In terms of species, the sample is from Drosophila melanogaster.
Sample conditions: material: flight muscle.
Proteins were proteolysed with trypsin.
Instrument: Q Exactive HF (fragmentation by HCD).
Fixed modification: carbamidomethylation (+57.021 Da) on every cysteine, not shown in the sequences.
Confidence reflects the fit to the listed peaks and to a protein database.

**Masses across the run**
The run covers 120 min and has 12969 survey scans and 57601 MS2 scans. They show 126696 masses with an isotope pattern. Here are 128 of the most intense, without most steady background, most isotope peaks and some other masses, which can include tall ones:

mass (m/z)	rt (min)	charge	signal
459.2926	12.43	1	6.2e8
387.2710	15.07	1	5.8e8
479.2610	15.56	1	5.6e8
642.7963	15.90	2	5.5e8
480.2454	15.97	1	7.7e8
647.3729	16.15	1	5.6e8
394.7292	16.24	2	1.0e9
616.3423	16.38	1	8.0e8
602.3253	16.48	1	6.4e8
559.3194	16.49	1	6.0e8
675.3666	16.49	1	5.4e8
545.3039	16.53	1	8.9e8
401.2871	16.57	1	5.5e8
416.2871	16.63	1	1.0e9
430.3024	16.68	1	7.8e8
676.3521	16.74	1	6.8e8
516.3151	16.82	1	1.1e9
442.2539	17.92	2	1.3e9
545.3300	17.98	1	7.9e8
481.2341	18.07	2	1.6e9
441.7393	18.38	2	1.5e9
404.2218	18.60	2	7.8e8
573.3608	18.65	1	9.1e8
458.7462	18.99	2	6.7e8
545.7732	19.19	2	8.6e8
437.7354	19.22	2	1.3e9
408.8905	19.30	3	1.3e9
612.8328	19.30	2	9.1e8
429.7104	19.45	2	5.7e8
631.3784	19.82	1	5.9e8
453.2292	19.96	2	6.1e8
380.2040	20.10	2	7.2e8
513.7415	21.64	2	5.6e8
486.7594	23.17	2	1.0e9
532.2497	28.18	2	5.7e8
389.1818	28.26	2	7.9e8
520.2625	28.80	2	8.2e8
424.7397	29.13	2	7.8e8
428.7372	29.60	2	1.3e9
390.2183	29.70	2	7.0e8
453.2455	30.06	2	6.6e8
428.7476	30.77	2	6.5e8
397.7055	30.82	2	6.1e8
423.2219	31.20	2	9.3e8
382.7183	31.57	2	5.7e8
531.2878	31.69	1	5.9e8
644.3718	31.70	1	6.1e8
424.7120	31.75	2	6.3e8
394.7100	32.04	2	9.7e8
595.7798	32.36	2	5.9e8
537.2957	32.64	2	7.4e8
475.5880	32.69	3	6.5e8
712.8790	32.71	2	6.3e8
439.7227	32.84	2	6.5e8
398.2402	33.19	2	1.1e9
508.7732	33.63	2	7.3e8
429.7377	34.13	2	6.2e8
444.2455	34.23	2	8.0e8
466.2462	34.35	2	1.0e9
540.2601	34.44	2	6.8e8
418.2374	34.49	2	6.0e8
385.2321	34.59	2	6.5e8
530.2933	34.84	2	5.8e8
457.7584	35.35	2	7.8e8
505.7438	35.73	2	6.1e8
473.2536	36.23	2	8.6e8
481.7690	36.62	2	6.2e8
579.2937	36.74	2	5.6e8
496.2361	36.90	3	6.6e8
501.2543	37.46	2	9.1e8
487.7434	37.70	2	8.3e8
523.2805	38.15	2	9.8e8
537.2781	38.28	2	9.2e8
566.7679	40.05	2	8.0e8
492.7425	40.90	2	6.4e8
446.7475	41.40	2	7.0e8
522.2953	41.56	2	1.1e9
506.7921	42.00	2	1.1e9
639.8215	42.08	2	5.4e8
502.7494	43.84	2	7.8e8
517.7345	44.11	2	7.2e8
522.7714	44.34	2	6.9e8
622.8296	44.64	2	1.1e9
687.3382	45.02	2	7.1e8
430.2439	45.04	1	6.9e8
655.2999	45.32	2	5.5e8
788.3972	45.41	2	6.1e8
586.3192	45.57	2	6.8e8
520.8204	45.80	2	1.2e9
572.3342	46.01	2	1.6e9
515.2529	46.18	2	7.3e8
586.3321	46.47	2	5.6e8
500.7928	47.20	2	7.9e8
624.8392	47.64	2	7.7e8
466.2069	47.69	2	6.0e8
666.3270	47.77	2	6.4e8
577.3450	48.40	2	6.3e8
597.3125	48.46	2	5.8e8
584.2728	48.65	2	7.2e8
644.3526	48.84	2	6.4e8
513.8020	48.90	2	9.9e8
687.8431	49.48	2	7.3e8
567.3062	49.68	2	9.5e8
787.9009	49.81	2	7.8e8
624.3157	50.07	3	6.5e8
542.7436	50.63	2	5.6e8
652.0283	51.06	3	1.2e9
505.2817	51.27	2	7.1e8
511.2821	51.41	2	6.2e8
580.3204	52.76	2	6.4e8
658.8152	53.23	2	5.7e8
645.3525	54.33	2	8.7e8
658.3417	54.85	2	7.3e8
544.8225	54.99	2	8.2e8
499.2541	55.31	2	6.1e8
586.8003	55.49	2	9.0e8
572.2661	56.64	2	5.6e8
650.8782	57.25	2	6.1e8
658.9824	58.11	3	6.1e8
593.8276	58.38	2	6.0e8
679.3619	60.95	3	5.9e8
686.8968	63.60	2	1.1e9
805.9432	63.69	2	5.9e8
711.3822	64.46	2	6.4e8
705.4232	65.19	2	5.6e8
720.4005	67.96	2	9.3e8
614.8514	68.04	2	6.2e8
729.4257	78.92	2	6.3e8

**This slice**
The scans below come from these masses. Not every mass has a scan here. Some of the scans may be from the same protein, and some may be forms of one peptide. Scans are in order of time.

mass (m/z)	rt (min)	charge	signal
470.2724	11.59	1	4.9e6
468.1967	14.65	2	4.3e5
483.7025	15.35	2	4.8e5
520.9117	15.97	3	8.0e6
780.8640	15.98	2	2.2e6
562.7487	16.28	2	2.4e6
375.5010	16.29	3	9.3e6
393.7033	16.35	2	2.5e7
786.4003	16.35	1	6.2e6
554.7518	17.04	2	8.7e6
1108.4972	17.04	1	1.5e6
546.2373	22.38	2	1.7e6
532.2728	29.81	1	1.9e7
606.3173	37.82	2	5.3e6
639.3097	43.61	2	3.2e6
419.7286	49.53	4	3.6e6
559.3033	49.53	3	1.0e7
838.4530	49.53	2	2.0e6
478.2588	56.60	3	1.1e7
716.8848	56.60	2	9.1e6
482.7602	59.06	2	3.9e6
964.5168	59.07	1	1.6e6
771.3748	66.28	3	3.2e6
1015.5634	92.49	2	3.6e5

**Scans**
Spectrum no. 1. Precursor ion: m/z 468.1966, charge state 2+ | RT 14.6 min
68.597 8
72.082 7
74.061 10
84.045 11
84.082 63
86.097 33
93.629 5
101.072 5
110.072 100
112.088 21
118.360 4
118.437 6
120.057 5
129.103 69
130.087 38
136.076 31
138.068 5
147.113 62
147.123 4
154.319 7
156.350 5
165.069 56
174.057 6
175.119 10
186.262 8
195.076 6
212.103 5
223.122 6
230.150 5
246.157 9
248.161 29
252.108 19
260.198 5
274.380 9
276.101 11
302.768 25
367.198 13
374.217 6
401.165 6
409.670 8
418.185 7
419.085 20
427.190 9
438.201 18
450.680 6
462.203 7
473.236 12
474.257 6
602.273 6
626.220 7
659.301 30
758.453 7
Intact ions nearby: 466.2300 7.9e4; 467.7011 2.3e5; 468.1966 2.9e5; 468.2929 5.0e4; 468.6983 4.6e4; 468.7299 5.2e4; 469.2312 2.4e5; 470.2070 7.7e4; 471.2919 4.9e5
Interpreted peaks: {"147.113": "y1", "367.198": "y3", "252.108": "b2", "626.220": "b6", "129.103": "y1-H2O", "130.087": "y1-NH3", "276.101": "b5-H2O++", "84.082": "imm. K-NH3", "110.072": "imm. H", "136.076": "imm. Y"}
Peptide candidates:
* HNSDDGYK | 90%

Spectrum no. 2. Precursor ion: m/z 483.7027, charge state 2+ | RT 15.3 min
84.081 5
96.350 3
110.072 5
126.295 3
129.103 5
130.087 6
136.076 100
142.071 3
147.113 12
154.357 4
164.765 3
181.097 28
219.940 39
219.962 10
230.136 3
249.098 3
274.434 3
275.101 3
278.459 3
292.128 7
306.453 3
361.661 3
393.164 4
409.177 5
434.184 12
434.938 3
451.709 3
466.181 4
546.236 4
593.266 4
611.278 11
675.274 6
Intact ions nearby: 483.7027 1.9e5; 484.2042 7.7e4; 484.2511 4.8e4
Interpreted peaks: {"147.113": "y1", "409.177": "y3", "546.236": "y4", "675.274": "y5", "292.128": "b2", "129.103": "y1-H2O", "130.087": "y1-NH3", "611.278": "y5-CH4SO", "393.164": "y6-H2O++", "275.101": "b2-NH3", "84.081": "imm. K-NH3", "110.072": "imm. H", "136.076": "imm. Y"}
Peptide candidates:
* YQEHM(ox)DK | 99%

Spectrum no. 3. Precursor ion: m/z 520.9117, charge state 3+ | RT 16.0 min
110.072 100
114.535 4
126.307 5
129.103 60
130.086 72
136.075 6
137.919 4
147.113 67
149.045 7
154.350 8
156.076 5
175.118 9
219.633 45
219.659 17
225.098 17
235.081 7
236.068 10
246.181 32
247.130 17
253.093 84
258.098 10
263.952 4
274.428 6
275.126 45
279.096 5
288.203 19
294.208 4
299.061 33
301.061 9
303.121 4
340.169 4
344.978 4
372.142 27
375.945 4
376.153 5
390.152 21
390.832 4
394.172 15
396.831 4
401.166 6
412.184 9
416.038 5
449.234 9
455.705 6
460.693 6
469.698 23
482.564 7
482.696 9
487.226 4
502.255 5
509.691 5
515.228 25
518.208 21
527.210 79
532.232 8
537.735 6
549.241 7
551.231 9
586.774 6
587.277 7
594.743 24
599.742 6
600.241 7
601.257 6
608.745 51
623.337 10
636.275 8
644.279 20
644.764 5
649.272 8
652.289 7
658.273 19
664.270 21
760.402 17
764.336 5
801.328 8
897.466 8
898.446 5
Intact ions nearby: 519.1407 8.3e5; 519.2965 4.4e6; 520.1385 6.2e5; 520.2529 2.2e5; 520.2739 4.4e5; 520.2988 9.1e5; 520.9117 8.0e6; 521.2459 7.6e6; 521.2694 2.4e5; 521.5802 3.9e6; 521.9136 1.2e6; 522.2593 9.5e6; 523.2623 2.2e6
Interpreted peaks: {"147.113": "y1", "246.181": "y2", "623.337": "y5", "760.402": "y6", "897.466": "y7", "449.234": "y7++", "253.093": "b2", "390.152": "b3", "527.210": "b4", "664.270": "b5", "801.328": "b6", "401.166": "b6++", "469.698": "b7++", "608.745": "b9++", "658.273": "b10++", "129.103": "y1-H2O", "130.086": "y1-NH3", "235.081": "b2-H2O", "372.142": "b3-H2O", "460.693": "b7-H2O++", "518.208": "b8-H2O++", "599.742": "b9-H2O++", "649.272": "b10-H2O++", "225.098": "a2", "636.275": "a5", "247.130": "int(HH-CO)", "275.126": "int(HH)", "279.096": "int(DY)", "412.184": "int(HHH)", "515.228": "int(HDYV)", "549.241": "int(HHHH)", "110.072": "imm. H", "136.075": "imm. Y", "600.241": "b9-H2O++ iso1"}
Peptide candidates:
* DHHHHHHDYVVK | 99%

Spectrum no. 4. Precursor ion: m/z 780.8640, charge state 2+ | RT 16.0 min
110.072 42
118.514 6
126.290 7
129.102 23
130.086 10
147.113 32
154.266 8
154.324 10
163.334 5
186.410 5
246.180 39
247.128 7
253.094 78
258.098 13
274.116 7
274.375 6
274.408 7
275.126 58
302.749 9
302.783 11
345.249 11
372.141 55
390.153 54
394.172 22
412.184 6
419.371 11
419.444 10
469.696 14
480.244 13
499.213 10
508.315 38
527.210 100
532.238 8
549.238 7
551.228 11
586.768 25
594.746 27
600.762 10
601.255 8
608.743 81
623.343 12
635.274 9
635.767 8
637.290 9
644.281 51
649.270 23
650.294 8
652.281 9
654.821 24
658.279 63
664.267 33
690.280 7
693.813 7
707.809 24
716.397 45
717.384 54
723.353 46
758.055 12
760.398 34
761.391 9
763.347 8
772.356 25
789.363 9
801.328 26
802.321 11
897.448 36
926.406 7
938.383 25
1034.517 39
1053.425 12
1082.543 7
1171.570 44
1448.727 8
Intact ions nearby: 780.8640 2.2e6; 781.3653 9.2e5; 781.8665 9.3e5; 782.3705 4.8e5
Same neutral mass as scan 3, at another charge and at about the same time. The peaks in common include scan 3's b7++, b9++, b10++, y1, y2, y5, y6 and y7.
Interpreted peaks: {"147.113": "y1", "246.180": "y2", "345.249": "y3", "508.315": "y4", "623.343": "y5", "760.398": "y6", "897.448": "y7", "1034.517": "y8", "1171.570": "y9", "654.821": "y10++", "723.353": "y11++", "253.094": "b2", "390.153": "b3", "527.210": "b4", "664.267": "b5", "801.328": "b6", "938.383": "b7", "469.696": "b7++", "1053.425": "b8", "608.743": "b9++", "658.279": "b10++", "707.809": "b11++", "129.102": "y1-H2O", "130.086": "y1-NH3", "372.141": "b3-H2O", "649.270": "b10-H2O++", "499.213": "a4", "772.356": "p-NH3++", "247.128": "int(HH-CO)", "275.126": "int(HH)", "412.184": "int(HHH)", "549.238": "int(HHHH)", "110.072": "imm. H"}
Peptide candidates:
* DHHHHHHDYVVK | 99%

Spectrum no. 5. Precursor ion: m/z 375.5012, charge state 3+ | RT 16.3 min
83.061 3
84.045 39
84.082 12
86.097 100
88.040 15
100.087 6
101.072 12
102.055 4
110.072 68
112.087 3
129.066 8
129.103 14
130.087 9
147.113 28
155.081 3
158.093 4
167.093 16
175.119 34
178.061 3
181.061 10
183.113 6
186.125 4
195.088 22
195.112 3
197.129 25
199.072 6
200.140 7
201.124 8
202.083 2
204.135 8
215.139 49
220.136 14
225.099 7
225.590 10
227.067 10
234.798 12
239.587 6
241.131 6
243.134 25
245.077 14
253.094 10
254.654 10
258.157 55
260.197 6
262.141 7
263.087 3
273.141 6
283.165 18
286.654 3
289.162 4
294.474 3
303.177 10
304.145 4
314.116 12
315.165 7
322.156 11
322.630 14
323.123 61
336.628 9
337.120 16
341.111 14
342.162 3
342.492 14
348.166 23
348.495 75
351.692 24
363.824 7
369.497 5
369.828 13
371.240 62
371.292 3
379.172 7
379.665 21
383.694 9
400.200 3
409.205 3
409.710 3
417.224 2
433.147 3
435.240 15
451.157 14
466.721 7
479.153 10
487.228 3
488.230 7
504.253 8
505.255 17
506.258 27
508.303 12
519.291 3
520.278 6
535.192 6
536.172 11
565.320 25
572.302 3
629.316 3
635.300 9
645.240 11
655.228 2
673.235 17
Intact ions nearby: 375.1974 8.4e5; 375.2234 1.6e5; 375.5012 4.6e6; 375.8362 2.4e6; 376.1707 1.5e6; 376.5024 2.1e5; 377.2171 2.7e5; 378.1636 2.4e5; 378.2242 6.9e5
Interpreted peaks: {"175.119": "y1", "322.156": "y2", "435.240": "y3", "572.302": "y4", "286.654": "y4++", "629.316": "y5", "315.165": "y5++", "383.694": "y6++", "294.474": "y7+++", "158.093": "y1-NH3", "258.157": "y2-CH4SO", "304.145": "y2-H2O", "371.240": "y3-CH4SO", "508.303": "y4-CH4SO", "254.654": "y4-CH4SO++", "565.320": "y5-CH4SO", "283.165": "y5-CH4SO++", "351.692": "y6-CH4SO++", "227.067": "b2-NH3", "341.111": "b3-H2O", "479.153": "b4-NH3", "239.587": "b4-H2O++", "535.192": "b5-H2O", "536.172": "b5-NH3", "673.235": "b6-NH3", "336.628": "b6-H2O++", "337.120": "b6-NH3++", "101.072": "a1", "369.497": "p-H2O+++", "369.828": "p-NH3+++", "84.045": "imm. Q-NH3", "86.097": "imm. L/I", "88.040": "imm. D", "110.072": "imm. H", "112.087": "imm. R-NH3"}
Peptide candidates:
* QDDHGHIM(ox)R | 99%

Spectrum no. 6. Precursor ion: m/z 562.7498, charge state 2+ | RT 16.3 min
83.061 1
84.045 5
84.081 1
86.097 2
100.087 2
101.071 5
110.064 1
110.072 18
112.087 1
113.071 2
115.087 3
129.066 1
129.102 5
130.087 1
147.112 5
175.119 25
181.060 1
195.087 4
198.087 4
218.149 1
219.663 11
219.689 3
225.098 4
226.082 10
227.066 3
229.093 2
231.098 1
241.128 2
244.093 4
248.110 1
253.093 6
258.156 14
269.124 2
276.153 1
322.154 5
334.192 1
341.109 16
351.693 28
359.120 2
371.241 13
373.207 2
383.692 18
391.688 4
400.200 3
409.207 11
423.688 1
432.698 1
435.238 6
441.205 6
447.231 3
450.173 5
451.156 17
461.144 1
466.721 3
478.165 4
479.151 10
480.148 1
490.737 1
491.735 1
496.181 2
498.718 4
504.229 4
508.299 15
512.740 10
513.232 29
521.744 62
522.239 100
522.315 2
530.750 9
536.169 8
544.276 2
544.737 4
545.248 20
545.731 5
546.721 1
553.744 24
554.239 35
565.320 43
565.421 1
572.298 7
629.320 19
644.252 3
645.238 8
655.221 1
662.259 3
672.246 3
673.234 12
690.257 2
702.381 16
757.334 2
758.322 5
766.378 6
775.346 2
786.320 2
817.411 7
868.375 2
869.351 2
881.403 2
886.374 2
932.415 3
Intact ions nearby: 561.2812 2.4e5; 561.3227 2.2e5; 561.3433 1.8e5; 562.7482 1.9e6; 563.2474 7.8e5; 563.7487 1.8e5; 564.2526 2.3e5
The same neutral mass as scan 5, in a different charge state and at about the same time. Shared peaks include scan 5's y1, y2, y3, y4, y5 and y6++.
Interpreted peaks: {"175.119": "y1", "322.154": "y2", "435.238": "y3", "572.298": "y4", "629.320": "y5", "766.378": "y6", "383.692": "y6++", "881.403": "y7", "441.205": "y7++", "498.718": "y8++", "244.093": "b2", "359.120": "b3", "496.181": "b4", "690.257": "b6", "258.156": "y2-CH4SO", "371.241": "y3-CH4SO", "508.299": "y4-CH4SO", "565.320": "y5-CH4SO", "702.381": "y6-CH4SO", "351.693": "y6-CH4SO++", "817.411": "y7-CH4SO", "409.207": "y7-CH4SO++", "432.698": "y7-NH3++", "466.721": "y8-CH4SO++", "226.082": "b2-H2O", "227.066": "b2-NH3", "341.109": "b3-H2O", "478.165": "b4-H2O", "479.151": "b4-NH3", "536.169": "b5-NH3", "672.246": "b6-H2O", "673.234": "b6-NH3", "786.320": "b7-NH3", "886.374": "b8-CH4SO", "101.071": "a1", "662.259": "a6", "530.750": "p-CH4SO++", "553.744": "p-H2O++", "554.239": "p-NH3++", "84.045": "imm. Q-NH3", "86.097": "imm. L/I", "110.072": "imm. H", "112.087": "imm. R-NH3"}
Peptide candidates:
* QDDHGHIM(ox)R | 99%

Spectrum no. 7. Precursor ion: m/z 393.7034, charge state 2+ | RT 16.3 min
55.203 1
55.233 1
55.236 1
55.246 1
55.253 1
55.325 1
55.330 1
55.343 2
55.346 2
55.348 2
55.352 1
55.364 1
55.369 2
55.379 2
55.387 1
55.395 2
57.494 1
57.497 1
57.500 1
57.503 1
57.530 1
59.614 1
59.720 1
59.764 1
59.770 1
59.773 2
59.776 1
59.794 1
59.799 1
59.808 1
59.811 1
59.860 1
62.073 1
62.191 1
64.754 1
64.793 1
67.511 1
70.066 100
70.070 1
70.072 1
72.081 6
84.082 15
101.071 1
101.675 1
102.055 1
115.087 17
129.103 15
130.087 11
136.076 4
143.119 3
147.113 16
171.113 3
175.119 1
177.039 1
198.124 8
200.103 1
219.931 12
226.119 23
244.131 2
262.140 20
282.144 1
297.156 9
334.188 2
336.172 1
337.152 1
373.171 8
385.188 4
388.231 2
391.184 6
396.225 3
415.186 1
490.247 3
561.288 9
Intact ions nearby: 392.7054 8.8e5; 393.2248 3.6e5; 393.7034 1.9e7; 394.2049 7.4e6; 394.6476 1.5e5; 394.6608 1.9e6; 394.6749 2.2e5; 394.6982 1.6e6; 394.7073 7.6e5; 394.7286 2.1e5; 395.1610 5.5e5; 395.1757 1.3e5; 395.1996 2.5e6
Interpreted peaks: {"147.113": "y1", "262.140": "y2", "391.184": "y3", "490.247": "y4", "561.288": "y5", "226.119": "b2", "297.156": "b3", "396.225": "b4", "129.103": "y1-H2O", "130.087": "y1-NH3", "244.131": "y2-H2O", "373.171": "y3-H2O", "336.172": "y6-H2O++", "198.124": "a2", "385.188": "p-NH3++", "143.119": "int(AV-CO)", "171.113": "int(AV)", "200.103": "int(QA)", "415.186": "int(AVED)", "70.066": "imm. P", "72.081": "imm. V", "84.082": "imm. K-NH3", "101.071": "imm. Q", "102.055": "imm. E"}
Peptide candidates:
* PQAVEDK | 95%

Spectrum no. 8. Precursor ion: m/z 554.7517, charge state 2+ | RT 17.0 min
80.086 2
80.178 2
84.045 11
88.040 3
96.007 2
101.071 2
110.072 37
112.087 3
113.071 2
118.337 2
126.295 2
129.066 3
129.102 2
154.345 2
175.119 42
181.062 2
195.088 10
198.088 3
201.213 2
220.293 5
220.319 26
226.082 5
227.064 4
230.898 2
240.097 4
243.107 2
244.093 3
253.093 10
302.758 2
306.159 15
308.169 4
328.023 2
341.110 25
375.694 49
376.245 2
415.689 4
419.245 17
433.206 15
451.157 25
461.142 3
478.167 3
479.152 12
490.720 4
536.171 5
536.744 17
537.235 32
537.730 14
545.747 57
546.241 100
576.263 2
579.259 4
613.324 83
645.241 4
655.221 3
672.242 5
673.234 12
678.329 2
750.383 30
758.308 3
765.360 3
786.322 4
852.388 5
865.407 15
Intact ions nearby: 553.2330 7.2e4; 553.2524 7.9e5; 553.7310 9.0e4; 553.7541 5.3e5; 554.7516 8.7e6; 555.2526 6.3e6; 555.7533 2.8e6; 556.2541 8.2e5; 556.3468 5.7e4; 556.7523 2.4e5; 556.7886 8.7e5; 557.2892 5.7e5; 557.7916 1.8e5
Relative to scan 5, this peptide measures about 15.99 Da lighter. Recurring here: scan 5's y1. Moved by the same mass, divided by the ion's charge: scan 5's y2 to 306.159, y3 to 419.245, y5 to 613.324, y6++ to 375.694.
Interpreted peaks: {"175.119": "y1", "306.159": "y2", "419.245": "y3", "613.324": "y5", "750.383": "y6", "375.694": "y6++", "865.407": "y7", "433.206": "y7++", "490.720": "y8++", "244.093": "b2", "226.082": "b2-H2O", "227.064": "b2-NH3", "341.110": "b3-H2O", "478.167": "b4-H2O", "479.152": "b4-NH3", "536.171": "b5-NH3", "672.242": "b6-H2O", "673.234": "b6-NH3", "786.322": "b7-NH3", "101.071": "a1", "545.747": "p-H2O++", "546.241": "p-NH3++", "195.088": "int(HG)", "253.093": "int(DH)", "308.169": "int(GHI)", "84.045": "imm. Q-NH3", "88.040": "imm. D", "110.072": "imm. H", "112.087": "imm. R-NH3"}
Peptide candidates:
* QDDHGHIMR | 99%

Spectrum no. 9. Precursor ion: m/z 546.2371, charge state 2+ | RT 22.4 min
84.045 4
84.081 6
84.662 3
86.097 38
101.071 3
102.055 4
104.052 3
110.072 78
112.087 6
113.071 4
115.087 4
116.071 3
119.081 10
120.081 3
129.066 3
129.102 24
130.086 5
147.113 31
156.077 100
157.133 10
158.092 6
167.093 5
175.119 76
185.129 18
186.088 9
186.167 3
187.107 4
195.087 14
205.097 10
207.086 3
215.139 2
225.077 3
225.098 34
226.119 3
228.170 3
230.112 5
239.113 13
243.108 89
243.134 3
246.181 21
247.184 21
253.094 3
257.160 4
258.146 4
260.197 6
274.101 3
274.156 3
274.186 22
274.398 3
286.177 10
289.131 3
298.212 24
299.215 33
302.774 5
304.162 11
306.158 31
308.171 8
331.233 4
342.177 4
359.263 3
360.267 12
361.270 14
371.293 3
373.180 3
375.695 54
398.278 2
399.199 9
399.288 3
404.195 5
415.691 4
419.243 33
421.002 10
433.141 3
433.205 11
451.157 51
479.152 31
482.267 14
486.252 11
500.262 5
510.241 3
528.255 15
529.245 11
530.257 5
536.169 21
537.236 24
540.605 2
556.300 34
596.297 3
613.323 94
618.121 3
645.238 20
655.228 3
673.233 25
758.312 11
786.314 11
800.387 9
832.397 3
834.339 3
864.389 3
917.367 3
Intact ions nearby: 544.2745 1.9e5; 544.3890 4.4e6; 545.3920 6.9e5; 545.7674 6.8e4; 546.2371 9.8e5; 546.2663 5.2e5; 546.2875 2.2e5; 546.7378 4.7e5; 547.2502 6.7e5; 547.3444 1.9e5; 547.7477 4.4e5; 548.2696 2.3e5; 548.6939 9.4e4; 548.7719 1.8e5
Relative to scan 8, this peptide measures about 17.03 Da lighter. Recurring here: that scan's y1, y2, y3, y5, y6++ and y7++.
Interpreted peaks: {"175.119": "y1", "306.158": "y2", "419.243": "y3", "556.300": "y4", "613.323": "y5", "375.695": "y6++", "433.205": "y7++", "479.152": "b4", "536.169": "b5", "673.233": "b6", "786.314": "b7", "917.367": "b8", "158.092": "y1-NH3", "289.131": "y2-NH3", "596.297": "y5-NH3", "655.228": "b6-H2O", "84.045": "a1", "451.157": "a4", "645.238": "a6", "537.236": "p-H2O++", "167.093": "int(HG-CO)", "195.087": "int(HG)", "225.098": "int(DH-CO)", "253.094": "int(DH)", "308.171": "int(GHI)", "86.097": "imm. L/I", "101.071": "imm. Q", "104.052": "imm. M", "110.072": "imm. H", "112.087": "imm. R-NH3"}
Peptide candidates:
* (pyro)-QDDHGHIMR | 99%

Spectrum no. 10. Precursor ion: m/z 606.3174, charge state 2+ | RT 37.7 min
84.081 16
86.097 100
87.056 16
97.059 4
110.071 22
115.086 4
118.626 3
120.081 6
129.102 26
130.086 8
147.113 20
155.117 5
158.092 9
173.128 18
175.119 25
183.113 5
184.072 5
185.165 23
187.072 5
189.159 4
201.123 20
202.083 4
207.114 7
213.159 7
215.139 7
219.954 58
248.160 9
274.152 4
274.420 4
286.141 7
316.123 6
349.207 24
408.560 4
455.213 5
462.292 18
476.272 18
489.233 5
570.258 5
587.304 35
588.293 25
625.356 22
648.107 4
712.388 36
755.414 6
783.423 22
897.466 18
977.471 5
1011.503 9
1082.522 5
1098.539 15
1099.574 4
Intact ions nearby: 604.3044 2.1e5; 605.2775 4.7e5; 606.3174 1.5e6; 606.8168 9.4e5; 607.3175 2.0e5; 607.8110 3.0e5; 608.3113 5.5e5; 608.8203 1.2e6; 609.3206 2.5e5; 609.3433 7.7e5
Interpreted peaks: {"147.113": "y1", "248.160": "y2", "349.207": "y3", "462.292": "y4", "625.356": "y5", "712.388": "y6", "783.423": "y7", "897.466": "y8", "1011.503": "y9", "1098.539": "y10", "201.123": "b2", "129.102": "y1-H2O", "130.086": "y1-NH3", "183.113": "b2-H2O", "173.128": "a2", "184.072": "int(SN-H2O)", "202.083": "int(SN)", "215.139": "int(LT)", "316.123": "int(SNN)", "84.081": "imm. K-NH3", "86.097": "imm. L/I", "87.056": "imm. N"}
Peptide candidates:
* LSNNASYLTTK | 99%

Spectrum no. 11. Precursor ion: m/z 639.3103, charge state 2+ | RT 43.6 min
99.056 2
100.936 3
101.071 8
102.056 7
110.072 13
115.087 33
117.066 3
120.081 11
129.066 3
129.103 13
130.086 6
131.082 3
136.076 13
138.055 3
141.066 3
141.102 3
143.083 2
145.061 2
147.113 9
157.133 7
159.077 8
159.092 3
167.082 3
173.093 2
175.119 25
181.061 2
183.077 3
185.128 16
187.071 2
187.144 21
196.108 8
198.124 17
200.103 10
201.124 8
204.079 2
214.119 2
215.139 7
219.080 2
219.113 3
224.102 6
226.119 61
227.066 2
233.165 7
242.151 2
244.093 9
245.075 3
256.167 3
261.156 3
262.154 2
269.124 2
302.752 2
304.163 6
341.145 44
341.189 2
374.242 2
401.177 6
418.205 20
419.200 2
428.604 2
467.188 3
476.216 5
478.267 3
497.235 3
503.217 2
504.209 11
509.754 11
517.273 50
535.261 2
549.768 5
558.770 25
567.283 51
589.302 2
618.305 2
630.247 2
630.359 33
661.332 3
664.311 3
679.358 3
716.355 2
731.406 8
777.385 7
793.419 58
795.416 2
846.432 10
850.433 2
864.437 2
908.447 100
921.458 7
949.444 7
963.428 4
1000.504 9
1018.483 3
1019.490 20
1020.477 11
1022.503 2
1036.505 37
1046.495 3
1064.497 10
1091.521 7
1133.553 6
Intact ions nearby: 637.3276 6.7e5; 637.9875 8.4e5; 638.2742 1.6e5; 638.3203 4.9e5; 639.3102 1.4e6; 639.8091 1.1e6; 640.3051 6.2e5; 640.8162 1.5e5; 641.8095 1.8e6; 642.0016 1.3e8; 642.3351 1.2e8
Interpreted peaks: {"175.119": "y1", "304.163": "y2", "418.205": "y3", "517.273": "y4", "630.359": "y5", "793.419": "y6", "908.447": "y7", "1036.505": "y8", "1133.553": "y9", "567.283": "y9++", "145.061": "b2", "401.177": "y3-NH3", "509.754": "y8-H2O++", "558.770": "y9-NH3++", "224.102": "b3-H2O", "467.188": "b5-H2O", "630.247": "b6-H2O", "117.066": "a2", "214.119": "a3", "198.124": "int(PQ-CO)", "226.119": "int(PQ)", "244.093": "int(QD)", "341.145": "int(PQD)", "504.209": "int(PQDY)", "101.071": "imm. Q", "102.056": "imm. E", "136.076": "imm. Y"}
Peptide candidates:
* GSPQDYIVNER | 99%
Probably mixed in: IAAAGDLETMQR, 2+, precursor 638.32. Ions: b2 185.128, b3 256.167, y5 664.311, y8 949.444, y9 1020.477, y10 1091.521

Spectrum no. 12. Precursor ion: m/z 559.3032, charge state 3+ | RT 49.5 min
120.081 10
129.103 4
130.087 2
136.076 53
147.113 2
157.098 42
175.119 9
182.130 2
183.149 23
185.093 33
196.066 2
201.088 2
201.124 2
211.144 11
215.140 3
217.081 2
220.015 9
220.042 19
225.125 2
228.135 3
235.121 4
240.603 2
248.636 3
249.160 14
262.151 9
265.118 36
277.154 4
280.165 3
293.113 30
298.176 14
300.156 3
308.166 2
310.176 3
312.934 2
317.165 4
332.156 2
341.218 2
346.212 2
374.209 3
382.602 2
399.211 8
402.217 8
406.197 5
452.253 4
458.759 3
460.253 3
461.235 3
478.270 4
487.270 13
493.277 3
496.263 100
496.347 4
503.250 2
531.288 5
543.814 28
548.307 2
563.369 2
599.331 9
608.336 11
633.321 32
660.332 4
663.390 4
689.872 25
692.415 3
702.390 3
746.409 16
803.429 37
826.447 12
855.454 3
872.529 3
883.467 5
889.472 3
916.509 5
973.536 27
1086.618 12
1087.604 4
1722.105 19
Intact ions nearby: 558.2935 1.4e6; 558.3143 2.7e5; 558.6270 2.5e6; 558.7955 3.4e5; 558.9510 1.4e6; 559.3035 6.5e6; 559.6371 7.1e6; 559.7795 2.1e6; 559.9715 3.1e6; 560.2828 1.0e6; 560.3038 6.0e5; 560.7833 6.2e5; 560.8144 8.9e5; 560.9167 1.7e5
Interpreted peaks: {"175.119": "y1", "262.151": "y2", "399.211": "y3", "496.263": "y4", "248.636": "y4++", "633.321": "y5", "317.165": "y5++", "746.409": "y6", "803.429": "y7", "402.217": "y7++", "916.509": "y8", "458.759": "y8++", "973.536": "y9", "487.270": "y9++", "1086.618": "y10", "543.814": "y10++", "608.336": "y11++", "689.872": "y12++", "185.093": "b2", "298.176": "b3", "461.235": "b4", "478.270": "y9-H2O++", "599.331": "y11-H2O++", "280.165": "b3-H2O", "855.454": "b8-H2O", "157.098": "a2", "183.149": "int(PI-CO)", "211.144": "int(PI)", "228.135": "int(GLG)", "235.121": "int(HP)", "249.160": "int(IY-CO)", "265.118": "int(YE-CO)", "277.154": "int(IY)", "293.113": "int(YE)", "300.156": "int(ELG)", "341.218": "int(LGLG)", "374.209": "int(PIY)", "406.197": "int(IYE)", "503.250": "int(PIYE)", "136.076": "imm. Y"}
Peptide candidates:
* SPIYELGLGLHPHSR | 99%

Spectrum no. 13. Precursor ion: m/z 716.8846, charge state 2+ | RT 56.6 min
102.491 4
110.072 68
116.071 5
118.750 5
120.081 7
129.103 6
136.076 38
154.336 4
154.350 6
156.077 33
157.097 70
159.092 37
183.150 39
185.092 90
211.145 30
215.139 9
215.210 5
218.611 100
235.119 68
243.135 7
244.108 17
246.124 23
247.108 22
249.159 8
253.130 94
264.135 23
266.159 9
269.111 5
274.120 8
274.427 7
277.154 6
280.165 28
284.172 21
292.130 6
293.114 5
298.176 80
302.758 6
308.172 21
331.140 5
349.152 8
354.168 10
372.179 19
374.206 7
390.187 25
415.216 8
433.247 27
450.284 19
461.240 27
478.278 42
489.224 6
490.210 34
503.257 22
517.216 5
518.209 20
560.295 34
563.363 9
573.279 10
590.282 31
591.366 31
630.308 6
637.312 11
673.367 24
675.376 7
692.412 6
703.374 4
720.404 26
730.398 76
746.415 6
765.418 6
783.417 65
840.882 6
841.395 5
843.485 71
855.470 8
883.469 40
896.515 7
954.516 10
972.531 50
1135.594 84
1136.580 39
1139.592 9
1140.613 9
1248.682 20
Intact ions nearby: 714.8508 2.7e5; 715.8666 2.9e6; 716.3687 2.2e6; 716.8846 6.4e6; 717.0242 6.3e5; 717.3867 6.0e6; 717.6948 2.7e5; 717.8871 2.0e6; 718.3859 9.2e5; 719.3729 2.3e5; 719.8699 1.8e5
Relative to scan 12, this peptide measures about 243.13 Da lighter. Recurring here: scan 12's b2, b3 and b4. Shifted by that mass: scan 12's y3 to 156.077 (y1 here), y4 to 253.130 (y2 here), y5 to 390.187 (y3 here), y7 to 560.295 (y5 here), y9 to 730.398 (y7 here).
Interpreted peaks: {"156.077": "y1", "253.130": "y2", "390.187": "y3", "560.295": "y5", "730.398": "y7", "843.485": "y8", "972.531": "y9", "1135.594": "y10", "1248.682": "y11", "185.092": "b2", "298.176": "b3", "461.240": "b4", "590.282": "b5", "703.374": "b6", "235.119": "y2-H2O", "372.179": "y3-H2O", "954.516": "y9-H2O", "280.165": "b3-H2O", "855.470": "b8-H2O", "157.097": "a2", "433.247": "a4", "675.376": "a6", "183.150": "int(PI-CO)", "211.145": "int(PI)", "215.139": "int(EL-CO)", "243.135": "int(EL)", "249.159": "int(IY-CO)", "277.154": "int(IY)", "293.114": "int(YE)", "308.172": "int(GLH)", "374.206": "int(PIY)", "110.072": "imm. H", "136.076": "imm. Y"}
Peptide candidates:
* SPIYELGLGLHPH | 99%

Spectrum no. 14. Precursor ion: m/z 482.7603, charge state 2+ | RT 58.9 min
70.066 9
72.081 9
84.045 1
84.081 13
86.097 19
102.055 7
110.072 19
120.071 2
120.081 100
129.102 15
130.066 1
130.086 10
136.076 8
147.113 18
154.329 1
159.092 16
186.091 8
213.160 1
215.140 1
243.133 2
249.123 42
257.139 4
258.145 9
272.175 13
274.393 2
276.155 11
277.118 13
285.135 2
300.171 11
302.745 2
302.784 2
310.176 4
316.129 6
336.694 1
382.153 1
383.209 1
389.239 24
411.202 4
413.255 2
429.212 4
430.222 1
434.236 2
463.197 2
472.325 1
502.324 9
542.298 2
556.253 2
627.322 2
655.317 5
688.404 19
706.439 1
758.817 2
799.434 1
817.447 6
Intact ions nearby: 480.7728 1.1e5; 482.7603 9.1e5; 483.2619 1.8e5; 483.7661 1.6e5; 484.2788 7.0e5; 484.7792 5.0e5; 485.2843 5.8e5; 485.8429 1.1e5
Interpreted peaks: {"147.113": "y1", "276.155": "y2", "389.239": "y3", "502.324": "y4", "688.404": "y5", "817.447": "y6", "277.118": "b2", "463.197": "b3", "129.102": "y1-H2O", "130.086": "y1-NH3", "258.145": "y2-H2O", "799.434": "y6-H2O", "249.123": "a2", "215.140": "int(LE-CO)", "243.133": "int(LE)", "272.175": "int(WI-CO)", "300.171": "int(WI)", "316.129": "int(EW)", "411.202": "int(EWI-H2O)", "413.255": "int(WIL)", "429.212": "int(EWI)", "542.298": "int(EWIL)", "84.045": "imm. E-H2O", "84.081": "imm. K-NH3", "86.097": "imm. L/I", "102.055": "imm. E", "120.081": "imm. F", "159.092": "imm. W"}
Peptide candidates:
* FEWILEK | 99%

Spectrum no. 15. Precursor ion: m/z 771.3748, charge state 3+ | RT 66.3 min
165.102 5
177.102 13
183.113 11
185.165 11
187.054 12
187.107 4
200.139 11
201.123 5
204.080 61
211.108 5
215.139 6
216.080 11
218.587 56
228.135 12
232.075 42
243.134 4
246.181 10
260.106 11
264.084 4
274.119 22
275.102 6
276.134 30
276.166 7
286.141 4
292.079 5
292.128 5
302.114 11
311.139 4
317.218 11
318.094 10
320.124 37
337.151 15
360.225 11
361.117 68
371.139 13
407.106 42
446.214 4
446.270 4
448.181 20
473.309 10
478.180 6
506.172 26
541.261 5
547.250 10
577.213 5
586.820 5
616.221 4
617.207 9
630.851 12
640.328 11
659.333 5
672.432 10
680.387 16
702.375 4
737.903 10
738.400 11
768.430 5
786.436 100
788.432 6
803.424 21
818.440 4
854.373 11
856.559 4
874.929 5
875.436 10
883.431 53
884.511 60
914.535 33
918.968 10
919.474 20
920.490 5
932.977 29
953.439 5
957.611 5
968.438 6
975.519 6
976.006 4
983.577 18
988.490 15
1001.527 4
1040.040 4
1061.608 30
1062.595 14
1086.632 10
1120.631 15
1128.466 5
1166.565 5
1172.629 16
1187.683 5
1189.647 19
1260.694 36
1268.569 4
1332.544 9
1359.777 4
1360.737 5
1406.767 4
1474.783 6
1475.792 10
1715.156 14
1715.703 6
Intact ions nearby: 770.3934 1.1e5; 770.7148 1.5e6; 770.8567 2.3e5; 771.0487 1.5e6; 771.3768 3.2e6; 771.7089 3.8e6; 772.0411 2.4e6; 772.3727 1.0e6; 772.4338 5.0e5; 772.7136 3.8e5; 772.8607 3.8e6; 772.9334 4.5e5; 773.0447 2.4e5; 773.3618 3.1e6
Interpreted peaks: {"246.181": "y2", "360.225": "y3", "473.309": "y4", "786.436": "y7", "914.535": "y8", "1061.608": "y9", "1189.647": "y10", "1260.694": "y11", "630.851": "y11++", "1359.777": "y12", "680.387": "y12++", "1474.783": "y13", "737.903": "y13++", "803.424": "y14++", "883.431": "y15++", "932.977": "y16++", "320.124": "b3", "448.181": "b4", "547.250": "b5", "768.430": "y7-H2O", "1172.629": "y10-NH3", "586.820": "y10-NH3++", "874.929": "y15-NH3++", "988.490": "y17-NH3++", "302.114": "b3-H2O", "968.438": "b17-NH3++", "292.128": "a3", "286.141": "int(DVA)", "407.106": "int(CMD)", "506.172": "int(VCMD)", "541.261": "int(PSELN)", "640.328": "int(PSELNV)", "738.400": "y13++ iso1", "1475.792": "y13 iso1"}
Peptide candidates:
* DGFQVCMDVAQFKPSELNVK | 99%
Probably mixed in: CAEISDDITNAHVPDLIEGLK, 3+, precursor 770.72. Ions: b2 232.075, y3 317.218, b3 361.117, y6 672.432, y8 884.511, y9 983.577, y10 1120.631, y13 1406.767

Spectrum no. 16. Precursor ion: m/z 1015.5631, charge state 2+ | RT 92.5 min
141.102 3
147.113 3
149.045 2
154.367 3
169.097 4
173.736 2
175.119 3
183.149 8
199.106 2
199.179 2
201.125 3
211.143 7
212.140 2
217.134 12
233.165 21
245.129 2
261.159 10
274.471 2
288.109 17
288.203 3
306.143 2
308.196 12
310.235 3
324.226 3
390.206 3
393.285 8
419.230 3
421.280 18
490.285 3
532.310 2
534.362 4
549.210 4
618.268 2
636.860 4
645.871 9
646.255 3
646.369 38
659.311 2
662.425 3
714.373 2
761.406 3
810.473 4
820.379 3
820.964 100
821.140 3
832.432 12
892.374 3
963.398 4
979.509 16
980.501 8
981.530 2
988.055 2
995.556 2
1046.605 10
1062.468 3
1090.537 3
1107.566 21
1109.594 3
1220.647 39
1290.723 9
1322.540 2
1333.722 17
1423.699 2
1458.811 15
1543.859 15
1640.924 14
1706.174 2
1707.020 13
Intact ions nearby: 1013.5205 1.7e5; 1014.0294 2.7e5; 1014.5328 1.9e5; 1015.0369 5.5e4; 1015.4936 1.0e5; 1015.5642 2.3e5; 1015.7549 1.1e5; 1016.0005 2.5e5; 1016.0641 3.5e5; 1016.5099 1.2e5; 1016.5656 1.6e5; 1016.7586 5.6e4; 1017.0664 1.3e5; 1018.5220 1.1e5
Interpreted peaks: {"175.119": "y1", "288.203": "y2", "490.285": "y4", "646.369": "y6", "761.406": "y7", "832.432": "y8", "979.509": "y9", "1107.566": "y10", "1220.647": "y11", "1333.722": "y12", "1543.859": "y14", "1640.924": "y15", "820.964": "y15++", "261.159": "b2", "390.206": "b3", "810.473": "b7", "1090.537": "y10-NH3", "233.165": "a2", "183.149": "int(PL-CO)", "211.143": "int(PL)", "308.196": "int(PPL)", "324.226": "int(PLI)", "421.280": "int(PPLI)", "534.362": "int(PPLIL)", "662.425": "int(PPLILQ)"}
Peptide candidates:
* FLEPPLILQFADGVAMLR | 99%

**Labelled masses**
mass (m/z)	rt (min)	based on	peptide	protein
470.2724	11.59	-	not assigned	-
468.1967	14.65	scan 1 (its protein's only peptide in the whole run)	HNSDDGYK	Usp2 (rests on one peptide)
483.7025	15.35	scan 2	YQEHM(ox)DK	bonsai
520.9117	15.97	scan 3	DHHHHHHDYVVK	Obp99b
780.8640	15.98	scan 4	DHHHHHHDYVVK	Obp99b
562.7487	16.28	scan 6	QDDHGHIM(ox)R	Hsp26
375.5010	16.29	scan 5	QDDHGHIM(ox)R	Hsp26
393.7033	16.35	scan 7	PQAVEDK	Hsp26
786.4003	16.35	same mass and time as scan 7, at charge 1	PQAVEDK	Hsp26
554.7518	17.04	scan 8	QDDHGHIMR	Hsp26
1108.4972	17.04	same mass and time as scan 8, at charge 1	QDDHGHIMR	Hsp26
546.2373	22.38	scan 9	(pyro)-QDDHGHIMR	Hsp26
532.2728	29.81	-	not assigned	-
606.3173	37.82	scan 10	LSNNASYLTTK	bonsai
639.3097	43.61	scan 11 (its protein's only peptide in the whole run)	GSPQDYIVNER	Tsp42Ef (rests on one peptide)
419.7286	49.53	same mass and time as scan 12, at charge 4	SPIYELGLGLHPHSR	Hsp26
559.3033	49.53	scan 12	SPIYELGLGLHPHSR	Hsp26
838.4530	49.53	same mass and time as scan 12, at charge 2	SPIYELGLGLHPHSR	Hsp26
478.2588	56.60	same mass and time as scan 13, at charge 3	SPIYELGLGLHPH	Hsp26
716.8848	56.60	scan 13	SPIYELGLGLHPH	Hsp26
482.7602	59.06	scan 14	FEWILEK	bonsai
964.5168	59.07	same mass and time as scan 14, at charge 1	FEWILEK	bonsai
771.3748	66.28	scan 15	DGFQVCMDVAQFKPSELNVK	Hsp26
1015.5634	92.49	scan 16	FLEPPLILQFADGVAMLR	AspRS

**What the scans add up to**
- Scans 2, 10 and 14: 3 peptides of Small ribosomal subunit protein uS15m (bonsai, Q8WTC1). These scans cover residues 80-90, 124-130 and 163-169 of its 280 residues.
- Scans 5, 6, 7, 8, 9, 12, 13 and 15: 5 peptides of Heat shock protein 26 (Hsp26, P02517). These scans cover residues 18-32, 87-106, 122-130 and 164-170 of its 208 residues.